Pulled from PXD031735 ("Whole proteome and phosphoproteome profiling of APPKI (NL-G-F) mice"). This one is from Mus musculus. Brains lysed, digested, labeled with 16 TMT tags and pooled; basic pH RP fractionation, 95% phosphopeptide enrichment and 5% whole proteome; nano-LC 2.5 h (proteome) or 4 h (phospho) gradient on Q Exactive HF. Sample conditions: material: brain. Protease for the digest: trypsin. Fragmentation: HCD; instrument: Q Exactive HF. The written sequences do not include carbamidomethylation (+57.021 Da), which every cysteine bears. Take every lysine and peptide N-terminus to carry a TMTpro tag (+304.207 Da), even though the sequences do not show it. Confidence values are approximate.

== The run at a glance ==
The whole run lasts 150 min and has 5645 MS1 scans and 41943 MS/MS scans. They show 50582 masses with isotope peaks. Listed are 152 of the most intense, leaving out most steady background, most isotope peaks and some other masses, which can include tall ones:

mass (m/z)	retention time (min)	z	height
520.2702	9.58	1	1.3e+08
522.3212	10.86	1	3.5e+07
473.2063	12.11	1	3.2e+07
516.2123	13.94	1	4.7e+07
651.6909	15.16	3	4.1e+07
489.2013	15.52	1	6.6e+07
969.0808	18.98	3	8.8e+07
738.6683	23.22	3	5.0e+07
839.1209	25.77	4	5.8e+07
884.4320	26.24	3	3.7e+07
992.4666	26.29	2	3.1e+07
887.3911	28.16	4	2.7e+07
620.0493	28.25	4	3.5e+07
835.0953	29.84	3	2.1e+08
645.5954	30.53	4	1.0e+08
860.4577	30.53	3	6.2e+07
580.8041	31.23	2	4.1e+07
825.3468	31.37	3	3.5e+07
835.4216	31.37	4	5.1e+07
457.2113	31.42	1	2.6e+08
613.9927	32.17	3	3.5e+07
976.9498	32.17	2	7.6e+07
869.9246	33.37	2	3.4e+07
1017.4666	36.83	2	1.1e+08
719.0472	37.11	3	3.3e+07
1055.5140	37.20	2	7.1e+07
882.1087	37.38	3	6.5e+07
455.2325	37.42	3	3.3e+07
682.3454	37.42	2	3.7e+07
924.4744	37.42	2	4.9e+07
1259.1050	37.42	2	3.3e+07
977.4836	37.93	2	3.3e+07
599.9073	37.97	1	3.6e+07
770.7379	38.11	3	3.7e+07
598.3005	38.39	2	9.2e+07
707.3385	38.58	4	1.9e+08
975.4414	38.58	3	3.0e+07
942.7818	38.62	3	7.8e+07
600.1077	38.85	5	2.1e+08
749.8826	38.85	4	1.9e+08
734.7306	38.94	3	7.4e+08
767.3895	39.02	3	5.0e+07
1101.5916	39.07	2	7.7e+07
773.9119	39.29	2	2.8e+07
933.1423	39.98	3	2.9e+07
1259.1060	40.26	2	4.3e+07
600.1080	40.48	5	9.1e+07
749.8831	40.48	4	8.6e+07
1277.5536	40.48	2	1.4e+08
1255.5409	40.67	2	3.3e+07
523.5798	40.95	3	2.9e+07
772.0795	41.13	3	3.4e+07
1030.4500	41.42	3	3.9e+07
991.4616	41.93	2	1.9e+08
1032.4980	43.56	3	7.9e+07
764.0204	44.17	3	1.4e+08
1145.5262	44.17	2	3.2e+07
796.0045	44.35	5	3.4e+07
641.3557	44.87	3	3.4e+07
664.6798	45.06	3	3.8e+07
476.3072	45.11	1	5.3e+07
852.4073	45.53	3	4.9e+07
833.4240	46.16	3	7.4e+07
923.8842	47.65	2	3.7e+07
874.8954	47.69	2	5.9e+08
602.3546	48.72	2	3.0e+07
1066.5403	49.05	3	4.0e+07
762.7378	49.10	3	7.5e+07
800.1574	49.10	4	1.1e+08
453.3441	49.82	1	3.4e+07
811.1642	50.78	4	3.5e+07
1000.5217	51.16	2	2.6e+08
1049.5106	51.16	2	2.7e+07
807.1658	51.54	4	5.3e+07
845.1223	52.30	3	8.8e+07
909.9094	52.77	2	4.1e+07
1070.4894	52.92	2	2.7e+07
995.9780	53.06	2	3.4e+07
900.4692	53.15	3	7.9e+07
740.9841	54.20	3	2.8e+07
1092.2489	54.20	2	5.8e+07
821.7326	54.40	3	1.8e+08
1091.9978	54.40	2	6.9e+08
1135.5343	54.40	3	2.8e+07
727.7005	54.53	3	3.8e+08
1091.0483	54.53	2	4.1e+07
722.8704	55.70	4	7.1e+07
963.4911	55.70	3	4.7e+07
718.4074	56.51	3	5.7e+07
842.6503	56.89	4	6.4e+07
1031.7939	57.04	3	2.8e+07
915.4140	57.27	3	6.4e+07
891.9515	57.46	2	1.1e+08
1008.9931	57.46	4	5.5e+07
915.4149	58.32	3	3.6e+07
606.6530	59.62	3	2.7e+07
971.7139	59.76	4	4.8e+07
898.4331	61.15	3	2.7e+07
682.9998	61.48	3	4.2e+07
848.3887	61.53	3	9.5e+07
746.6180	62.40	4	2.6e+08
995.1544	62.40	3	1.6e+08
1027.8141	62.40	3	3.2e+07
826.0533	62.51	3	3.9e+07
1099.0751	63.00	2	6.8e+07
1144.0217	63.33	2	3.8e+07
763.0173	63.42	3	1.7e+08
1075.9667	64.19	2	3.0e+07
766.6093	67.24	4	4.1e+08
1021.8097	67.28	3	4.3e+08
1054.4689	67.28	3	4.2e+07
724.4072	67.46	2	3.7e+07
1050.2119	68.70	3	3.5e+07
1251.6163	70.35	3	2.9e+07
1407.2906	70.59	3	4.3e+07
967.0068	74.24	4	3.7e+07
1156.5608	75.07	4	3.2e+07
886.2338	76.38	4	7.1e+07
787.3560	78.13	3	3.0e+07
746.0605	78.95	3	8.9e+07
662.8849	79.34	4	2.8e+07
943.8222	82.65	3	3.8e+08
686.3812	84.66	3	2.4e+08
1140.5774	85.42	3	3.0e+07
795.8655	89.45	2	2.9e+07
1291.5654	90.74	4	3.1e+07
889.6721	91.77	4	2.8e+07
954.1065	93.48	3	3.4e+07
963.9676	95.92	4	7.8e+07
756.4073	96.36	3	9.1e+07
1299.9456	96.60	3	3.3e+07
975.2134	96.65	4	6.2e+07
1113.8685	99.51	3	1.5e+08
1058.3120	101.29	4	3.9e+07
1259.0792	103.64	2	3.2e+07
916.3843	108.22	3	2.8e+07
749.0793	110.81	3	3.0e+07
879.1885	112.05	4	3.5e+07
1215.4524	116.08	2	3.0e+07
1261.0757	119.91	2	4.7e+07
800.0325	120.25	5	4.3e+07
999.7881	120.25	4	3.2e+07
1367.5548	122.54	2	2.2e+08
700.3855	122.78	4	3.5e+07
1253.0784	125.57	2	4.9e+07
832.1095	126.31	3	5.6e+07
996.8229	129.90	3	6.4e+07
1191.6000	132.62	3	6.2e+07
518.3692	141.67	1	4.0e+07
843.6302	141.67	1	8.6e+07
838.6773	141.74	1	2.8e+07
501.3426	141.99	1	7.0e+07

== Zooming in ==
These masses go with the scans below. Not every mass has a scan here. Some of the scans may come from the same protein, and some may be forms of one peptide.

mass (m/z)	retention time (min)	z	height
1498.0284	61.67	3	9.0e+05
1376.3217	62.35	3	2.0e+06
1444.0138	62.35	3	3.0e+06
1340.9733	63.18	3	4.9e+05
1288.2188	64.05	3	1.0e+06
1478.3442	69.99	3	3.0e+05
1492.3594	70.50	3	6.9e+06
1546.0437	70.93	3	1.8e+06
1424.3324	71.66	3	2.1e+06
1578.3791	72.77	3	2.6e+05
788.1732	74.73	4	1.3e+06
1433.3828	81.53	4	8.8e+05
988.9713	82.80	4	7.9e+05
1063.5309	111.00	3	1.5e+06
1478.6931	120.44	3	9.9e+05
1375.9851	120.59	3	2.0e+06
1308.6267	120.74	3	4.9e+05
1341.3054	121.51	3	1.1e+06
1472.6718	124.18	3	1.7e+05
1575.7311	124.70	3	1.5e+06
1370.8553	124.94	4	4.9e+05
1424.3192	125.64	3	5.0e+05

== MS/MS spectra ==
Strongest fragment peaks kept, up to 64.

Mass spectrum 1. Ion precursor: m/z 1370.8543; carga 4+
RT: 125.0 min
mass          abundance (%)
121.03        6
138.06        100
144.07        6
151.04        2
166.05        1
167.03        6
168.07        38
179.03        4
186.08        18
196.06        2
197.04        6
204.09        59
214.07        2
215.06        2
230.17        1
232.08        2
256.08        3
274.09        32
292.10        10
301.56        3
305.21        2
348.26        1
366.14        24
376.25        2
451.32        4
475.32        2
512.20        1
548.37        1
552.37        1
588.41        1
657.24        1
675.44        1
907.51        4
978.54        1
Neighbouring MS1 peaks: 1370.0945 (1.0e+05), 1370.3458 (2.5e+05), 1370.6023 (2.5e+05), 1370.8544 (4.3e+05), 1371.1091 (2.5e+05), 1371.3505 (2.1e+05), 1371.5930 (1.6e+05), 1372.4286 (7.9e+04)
Plausible peptides: unknown

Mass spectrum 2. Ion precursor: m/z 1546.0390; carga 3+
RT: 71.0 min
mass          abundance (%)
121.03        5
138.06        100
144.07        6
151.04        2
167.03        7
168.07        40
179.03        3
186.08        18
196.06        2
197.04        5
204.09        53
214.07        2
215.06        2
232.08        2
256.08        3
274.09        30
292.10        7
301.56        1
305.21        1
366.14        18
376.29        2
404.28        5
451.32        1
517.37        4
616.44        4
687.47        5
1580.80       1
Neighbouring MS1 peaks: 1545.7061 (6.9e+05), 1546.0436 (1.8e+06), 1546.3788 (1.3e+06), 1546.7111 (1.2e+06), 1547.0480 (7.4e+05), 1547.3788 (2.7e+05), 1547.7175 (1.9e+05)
Plausible peptides: unassigned

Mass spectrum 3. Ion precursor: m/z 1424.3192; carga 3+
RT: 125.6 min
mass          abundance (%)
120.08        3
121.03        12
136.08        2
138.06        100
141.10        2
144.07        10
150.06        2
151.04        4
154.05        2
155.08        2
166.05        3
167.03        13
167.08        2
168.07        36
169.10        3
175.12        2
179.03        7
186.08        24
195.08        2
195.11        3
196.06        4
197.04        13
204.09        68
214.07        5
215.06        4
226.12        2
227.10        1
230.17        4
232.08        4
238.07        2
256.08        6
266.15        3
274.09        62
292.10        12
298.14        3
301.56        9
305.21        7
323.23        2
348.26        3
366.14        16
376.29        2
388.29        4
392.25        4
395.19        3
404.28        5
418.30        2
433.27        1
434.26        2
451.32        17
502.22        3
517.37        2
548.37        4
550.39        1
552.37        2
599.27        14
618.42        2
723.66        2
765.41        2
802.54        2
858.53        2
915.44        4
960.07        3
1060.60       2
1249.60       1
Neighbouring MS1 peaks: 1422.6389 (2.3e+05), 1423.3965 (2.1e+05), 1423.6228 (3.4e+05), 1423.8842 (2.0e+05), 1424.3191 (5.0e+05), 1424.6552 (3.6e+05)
Plausible peptides:
#1 VLTLANFTTK, glycosylated (about 2554 Da of glycan, composition uncertain), taking the precursor as the M+1 isotope peak, probability 90%
From: Thy-1 membrane glycoprotein (Thy1, P01831)
Fragment annotation: imm F at 120.08 | HexNAc fragment at 138.06 | HexNAc fragment at 144.07 | HexNAc-2H2O at 168.07 | HexNAc-H2O at 186.08 | HexNAc at 204.09 | NeuAc-H2O at 274.09 | NeuAc at 292.10 | intact tag at 305.21 | HexHexNAc at 366.14 | a1 at 376.29 | b1 at 404.28 | y1 at 451.32 | b2 at 517.37 | y2 at 552.37 | b3 at 618.42 | b5 at 802.54 | Y0++ at 858.53 | Y1++ at 960.07

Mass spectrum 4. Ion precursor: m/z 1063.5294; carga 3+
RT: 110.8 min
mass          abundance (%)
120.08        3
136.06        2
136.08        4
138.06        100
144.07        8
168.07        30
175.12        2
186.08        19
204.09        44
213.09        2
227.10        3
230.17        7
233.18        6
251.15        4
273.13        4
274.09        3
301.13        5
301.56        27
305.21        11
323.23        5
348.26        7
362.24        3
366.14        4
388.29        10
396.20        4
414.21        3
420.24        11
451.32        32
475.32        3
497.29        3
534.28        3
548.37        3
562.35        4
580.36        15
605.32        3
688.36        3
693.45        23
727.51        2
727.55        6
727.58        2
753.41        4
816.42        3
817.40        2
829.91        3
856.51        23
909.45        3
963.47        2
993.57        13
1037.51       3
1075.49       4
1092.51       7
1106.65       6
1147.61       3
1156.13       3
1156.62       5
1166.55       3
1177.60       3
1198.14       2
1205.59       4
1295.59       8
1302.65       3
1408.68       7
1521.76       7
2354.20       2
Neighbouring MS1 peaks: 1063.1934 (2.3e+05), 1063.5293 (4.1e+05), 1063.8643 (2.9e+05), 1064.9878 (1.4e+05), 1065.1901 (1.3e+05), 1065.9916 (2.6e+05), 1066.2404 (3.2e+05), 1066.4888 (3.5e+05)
Plausible peptides: not identified

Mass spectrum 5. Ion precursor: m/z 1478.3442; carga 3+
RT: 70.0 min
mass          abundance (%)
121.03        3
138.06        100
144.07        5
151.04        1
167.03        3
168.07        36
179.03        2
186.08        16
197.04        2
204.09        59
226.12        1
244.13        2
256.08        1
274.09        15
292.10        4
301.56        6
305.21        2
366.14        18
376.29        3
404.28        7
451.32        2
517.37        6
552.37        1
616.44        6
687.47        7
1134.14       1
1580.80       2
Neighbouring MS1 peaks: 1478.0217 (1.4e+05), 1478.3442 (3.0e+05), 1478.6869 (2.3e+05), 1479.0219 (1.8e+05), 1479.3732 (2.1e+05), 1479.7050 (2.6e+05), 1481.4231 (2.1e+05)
Plausible peptides: none found

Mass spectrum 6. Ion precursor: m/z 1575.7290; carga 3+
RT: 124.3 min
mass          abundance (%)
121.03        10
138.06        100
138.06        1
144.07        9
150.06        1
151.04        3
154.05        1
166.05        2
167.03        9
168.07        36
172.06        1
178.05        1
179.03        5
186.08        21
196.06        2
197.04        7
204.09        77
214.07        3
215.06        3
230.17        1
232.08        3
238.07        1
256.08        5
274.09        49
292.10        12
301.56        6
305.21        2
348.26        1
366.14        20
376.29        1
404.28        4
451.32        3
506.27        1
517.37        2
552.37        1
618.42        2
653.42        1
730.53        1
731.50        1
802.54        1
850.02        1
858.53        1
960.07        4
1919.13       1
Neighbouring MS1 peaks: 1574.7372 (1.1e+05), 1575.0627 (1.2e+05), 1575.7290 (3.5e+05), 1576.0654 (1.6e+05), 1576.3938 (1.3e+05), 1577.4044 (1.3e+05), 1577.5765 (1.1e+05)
Plausible peptides:
#1 VLTLANFTTK with an N-glycan of about 3009 Da, composition not settled, probability 90%
From: Thy-1 membrane glycoprotein (Thy1, P01831)
Fragment annotation: HexNAc fragment at 138.06 | HexNAc fragment at 144.07 | HexNAc-2H2O at 168.07 | HexNAc-H2O at 186.08 | HexNAc at 204.09 | NeuAc-H2O at 274.09 | NeuAc at 292.10 | intact tag at 305.21 | HexHexNAc at 366.14 | a1 at 376.29 | b1 at 404.28 | y1 at 451.32 | b2 at 517.37 | y2 at 552.37 | b3 at 618.42 | y3 at 653.42 | b4 at 731.50 | b5 at 802.54 | Y0++ at 858.53 | Y1++ at 960.07 | Y1 at 1919.13

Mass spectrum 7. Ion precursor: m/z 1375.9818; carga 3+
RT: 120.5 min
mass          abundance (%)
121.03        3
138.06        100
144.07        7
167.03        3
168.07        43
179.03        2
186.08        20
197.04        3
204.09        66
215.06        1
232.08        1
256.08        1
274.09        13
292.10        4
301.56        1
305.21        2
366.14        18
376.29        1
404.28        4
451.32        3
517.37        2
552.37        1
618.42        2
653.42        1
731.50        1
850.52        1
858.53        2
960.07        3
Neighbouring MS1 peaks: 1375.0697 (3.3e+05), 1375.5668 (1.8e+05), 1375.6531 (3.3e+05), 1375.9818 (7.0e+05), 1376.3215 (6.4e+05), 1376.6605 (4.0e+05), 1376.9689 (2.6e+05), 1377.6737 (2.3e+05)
Plausible peptides:
#1 VLTLAN(+2407.85)FTTK isolated at M+2, probability 90%
From: Thy-1 membrane glycoprotein (Thy1, P01831)
Fragment annotation: HexNAc fragment at 138.06 | HexNAc fragment at 144.07 | HexNAc-2H2O at 168.07 | HexNAc-H2O at 186.08 | HexNAc at 204.09 | NeuAc-H2O at 274.09 | NeuAc at 292.10 | intact tag at 305.21 | HexHexNAc at 366.14 | a1 at 376.29 | b1 at 404.28 | y1 at 451.32 | b2 at 517.37 | y2 at 552.37 | b3 at 618.42 | y3 at 653.42 | b4 at 731.50 | Y0++ at 858.53 | Y1++ at 960.07

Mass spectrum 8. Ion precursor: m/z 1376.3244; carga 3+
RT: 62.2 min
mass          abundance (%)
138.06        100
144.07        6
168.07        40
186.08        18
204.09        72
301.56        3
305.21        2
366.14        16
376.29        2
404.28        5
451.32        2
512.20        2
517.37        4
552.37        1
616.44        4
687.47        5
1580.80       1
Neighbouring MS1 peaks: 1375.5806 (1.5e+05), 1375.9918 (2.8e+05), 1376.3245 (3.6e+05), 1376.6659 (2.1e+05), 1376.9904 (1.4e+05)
Plausible peptides: unidentified

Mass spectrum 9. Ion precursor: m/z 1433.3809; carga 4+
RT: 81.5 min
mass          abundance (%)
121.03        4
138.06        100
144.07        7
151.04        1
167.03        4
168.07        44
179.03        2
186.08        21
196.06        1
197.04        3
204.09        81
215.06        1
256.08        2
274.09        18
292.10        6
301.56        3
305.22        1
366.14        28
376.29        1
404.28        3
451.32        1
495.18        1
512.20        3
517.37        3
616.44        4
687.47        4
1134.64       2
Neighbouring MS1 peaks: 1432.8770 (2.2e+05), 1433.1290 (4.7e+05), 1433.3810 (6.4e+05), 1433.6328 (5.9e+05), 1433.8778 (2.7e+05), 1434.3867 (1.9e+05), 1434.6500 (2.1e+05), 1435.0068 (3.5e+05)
Plausible peptides: unidentified

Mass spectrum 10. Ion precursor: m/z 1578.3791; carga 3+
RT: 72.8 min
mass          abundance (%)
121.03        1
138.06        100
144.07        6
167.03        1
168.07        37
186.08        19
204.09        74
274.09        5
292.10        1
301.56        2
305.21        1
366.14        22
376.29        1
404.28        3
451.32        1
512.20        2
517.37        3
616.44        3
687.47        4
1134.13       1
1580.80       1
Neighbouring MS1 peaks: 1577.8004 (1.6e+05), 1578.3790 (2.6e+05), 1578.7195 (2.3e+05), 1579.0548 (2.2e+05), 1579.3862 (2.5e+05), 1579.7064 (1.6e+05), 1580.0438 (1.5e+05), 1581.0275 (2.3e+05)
Plausible peptides: no confident match

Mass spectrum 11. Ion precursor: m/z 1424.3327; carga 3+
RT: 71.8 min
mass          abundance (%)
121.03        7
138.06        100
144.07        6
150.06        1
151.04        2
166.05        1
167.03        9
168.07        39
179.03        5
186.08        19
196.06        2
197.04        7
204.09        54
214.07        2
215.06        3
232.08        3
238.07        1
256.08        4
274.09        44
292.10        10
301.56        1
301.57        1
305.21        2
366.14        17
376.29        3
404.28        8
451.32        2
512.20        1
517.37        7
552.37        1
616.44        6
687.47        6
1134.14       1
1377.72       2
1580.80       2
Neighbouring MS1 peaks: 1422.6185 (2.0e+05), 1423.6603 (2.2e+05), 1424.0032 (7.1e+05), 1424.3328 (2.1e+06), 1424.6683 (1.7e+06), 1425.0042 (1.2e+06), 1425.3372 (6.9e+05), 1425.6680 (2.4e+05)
Plausible peptides: unidentified

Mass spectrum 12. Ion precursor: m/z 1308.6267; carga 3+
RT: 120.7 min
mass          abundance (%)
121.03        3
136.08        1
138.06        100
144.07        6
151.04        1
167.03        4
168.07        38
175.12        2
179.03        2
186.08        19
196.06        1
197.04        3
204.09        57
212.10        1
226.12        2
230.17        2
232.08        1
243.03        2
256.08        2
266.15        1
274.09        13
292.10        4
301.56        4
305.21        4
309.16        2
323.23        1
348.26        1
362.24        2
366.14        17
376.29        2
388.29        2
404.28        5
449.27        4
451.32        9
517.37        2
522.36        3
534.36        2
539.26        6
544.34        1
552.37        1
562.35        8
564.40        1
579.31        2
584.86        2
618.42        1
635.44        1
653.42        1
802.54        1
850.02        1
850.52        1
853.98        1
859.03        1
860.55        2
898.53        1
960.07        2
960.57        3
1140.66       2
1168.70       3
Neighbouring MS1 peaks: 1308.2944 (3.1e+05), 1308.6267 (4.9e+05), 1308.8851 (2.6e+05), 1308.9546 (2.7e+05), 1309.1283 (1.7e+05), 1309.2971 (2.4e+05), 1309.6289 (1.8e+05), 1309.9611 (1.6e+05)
Plausible peptides: no confident match

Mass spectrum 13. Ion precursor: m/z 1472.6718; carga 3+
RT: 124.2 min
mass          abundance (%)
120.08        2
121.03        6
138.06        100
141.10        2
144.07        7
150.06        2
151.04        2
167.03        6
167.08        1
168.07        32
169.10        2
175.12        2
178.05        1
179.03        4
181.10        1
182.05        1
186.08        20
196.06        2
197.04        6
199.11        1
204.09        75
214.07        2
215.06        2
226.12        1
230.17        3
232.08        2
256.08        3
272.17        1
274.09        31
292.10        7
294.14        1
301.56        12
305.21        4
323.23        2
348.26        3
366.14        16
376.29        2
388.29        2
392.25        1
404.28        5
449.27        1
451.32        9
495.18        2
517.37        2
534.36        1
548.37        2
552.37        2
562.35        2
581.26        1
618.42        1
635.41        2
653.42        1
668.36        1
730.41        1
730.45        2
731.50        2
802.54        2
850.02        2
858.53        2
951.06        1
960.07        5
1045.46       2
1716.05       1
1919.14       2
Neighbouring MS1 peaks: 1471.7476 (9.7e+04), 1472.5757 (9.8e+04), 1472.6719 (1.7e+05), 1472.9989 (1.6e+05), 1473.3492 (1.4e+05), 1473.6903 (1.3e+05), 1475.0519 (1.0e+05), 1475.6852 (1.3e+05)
Plausible peptides:
#1 VLTLAN(+2698.95)FTTK isolated at M+1, probability 90%
From: Thy-1 membrane glycoprotein (Thy1, P01831)
Fragment annotation: imm F at 120.08 | HexNAc fragment at 138.06 | HexNAc fragment at 144.07 | HexNAc-2H2O at 168.07 | HexNAc-H2O at 186.08 | HexNAc at 204.09 | NeuAc-H2O at 274.09 | NeuAc at 292.10 | intact tag at 305.21 | HexHexNAc at 366.14 | a1 at 376.29 | b1 at 404.28 | y1 at 451.32 | b2 at 517.37 | y2-H2O at 534.36 | y2 at 552.37 | b3 at 618.42 | y3-H2O at 635.41 | y3 at 653.42 | b4 at 731.50 | b5 at 802.54 | Y0++ at 858.53 | Y1++ at 960.07 | Y0 at 1716.05 | Y1 at 1919.14

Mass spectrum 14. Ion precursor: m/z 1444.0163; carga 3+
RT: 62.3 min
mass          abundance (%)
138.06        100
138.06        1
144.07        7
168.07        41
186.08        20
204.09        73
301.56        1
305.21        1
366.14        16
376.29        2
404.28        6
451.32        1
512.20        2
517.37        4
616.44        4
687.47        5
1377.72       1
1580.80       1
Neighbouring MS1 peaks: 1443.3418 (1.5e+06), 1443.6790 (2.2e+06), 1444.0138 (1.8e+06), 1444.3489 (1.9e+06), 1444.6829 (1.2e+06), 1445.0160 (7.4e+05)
Plausible peptides: none found

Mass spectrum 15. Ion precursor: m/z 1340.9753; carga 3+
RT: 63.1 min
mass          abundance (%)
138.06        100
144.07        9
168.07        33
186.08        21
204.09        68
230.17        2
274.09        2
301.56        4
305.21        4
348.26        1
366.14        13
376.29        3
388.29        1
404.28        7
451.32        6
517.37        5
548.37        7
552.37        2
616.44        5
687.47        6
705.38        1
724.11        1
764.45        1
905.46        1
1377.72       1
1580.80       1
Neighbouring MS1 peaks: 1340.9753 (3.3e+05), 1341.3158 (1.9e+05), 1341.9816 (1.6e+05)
Plausible peptides: no peptide assigned

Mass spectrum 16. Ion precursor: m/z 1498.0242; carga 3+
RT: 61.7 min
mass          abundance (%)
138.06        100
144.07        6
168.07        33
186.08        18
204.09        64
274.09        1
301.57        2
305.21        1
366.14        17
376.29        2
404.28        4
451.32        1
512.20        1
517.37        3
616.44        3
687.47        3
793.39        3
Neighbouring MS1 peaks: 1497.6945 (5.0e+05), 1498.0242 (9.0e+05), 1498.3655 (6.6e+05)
Plausible peptides: no reliable match

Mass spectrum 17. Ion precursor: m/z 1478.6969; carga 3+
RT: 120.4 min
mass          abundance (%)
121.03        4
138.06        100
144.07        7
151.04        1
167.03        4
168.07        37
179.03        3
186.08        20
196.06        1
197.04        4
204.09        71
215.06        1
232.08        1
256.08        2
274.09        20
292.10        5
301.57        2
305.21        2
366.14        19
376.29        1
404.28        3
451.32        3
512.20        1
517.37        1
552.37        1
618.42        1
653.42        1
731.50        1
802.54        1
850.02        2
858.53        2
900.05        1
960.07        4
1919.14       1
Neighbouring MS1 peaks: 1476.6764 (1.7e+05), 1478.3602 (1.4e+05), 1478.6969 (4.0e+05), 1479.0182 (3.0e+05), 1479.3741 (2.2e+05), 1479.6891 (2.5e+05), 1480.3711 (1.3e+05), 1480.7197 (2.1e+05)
Plausible peptides:
#1 VLTLANFTTK, glycosylated (about 2718 Da of glycan, composition uncertain), probability 90%
From: Thy-1 membrane glycoprotein (Thy1, P01831)
Fragment annotation: HexNAc fragment at 138.06 | HexNAc fragment at 144.07 | HexNAc-2H2O at 168.07 | HexNAc-H2O at 186.08 | HexNAc at 204.09 | intact tag at 305.21 | HexHexNAc at 366.14 | a1 at 376.29 | b1 at 404.28 | y1 at 451.32 | b2 at 517.37 | y2 at 552.37 | b3 at 618.42 | y3 at 653.42 | b4 at 731.50 | b5 at 802.54 | Y0++ at 858.53 | Y1++ at 960.07 | Y1 at 1919.14

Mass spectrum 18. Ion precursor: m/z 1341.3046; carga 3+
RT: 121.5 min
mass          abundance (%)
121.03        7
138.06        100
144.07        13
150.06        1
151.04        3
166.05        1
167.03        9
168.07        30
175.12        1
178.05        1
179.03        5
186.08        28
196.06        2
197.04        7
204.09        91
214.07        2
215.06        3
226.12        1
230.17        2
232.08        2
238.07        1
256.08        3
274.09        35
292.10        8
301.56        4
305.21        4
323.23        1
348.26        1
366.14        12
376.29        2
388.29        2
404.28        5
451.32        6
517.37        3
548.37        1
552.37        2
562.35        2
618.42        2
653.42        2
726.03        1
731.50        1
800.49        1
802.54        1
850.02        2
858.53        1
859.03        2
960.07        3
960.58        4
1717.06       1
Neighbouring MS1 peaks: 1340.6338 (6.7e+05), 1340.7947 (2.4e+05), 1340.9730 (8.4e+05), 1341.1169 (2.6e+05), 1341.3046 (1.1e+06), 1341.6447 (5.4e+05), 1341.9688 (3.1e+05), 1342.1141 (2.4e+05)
Plausible peptides:
#1 VLTLANFTTK plus an N-glycan near 2305 Da; its composition is open, taking the precursor as the M+1 isotope peak, probability 90%
From: Thy-1 membrane glycoprotein (Thy1, P01831)
Fragment annotation: HexNAc fragment at 138.06 | HexNAc fragment at 144.07 | HexNAc-2H2O at 168.07 | HexNAc-H2O at 186.08 | HexNAc at 204.09 | intact tag at 305.21 | HexHexNAc at 366.14 | a1 at 376.29 | b1 at 404.28 | y1 at 451.32 | b2 at 517.37 | y2 at 552.37 | b3 at 618.42 | y3 at 653.42 | b4 at 731.50 | y4 at 800.49 | b5 at 802.54 | Y0++ at 858.53 | Y0++ 13C at 859.03 | Y1++ at 960.07 | Y1++ 13C at 960.58

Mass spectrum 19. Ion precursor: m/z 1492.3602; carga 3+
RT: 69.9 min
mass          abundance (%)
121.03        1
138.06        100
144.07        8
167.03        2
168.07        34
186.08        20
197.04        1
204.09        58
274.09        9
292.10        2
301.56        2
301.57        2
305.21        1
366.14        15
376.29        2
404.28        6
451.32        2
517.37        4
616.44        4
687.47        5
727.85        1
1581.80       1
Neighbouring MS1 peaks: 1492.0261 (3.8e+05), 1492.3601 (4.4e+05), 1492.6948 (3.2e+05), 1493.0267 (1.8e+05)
Plausible peptides: none found

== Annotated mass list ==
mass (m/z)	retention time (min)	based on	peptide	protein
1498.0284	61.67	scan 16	unknown	-
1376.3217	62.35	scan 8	unknown	-
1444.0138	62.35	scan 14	unknown	-
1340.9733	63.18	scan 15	unknown	-
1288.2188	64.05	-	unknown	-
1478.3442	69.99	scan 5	unknown	-
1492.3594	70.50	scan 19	unknown	-
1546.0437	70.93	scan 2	unknown	-
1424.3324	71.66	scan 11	unknown	-
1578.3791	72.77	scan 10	unknown	-
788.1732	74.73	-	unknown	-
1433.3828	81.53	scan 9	unknown	-
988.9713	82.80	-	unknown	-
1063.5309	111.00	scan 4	unknown	-
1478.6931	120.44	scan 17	VLTLANFTTK, glycosylated (about 2718 Da of glycan, composition uncertain)	Thy1
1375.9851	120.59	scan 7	VLTLAN(+2407.85)FTTK isolated at M+2	Thy1
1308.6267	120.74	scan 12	unknown	-
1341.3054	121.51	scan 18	VLTLANFTTK, glycosylated (about 2305 Da of glycan, composition uncertain), taking the precursor as the M+1 isotope peak	Thy1
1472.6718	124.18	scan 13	VLTLAN(+2698.95)FTTK isolated at M+1	Thy1
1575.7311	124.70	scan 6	VLTLANFTTK with an N-glycan of about 3009 Da, composition not settled	Thy1
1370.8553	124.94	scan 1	unknown	-
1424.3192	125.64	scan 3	VLTLANFTTK, glycosylated (about 2554 Da of glycan, composition uncertain), taking the precursor as the M+1 isotope peak	Thy1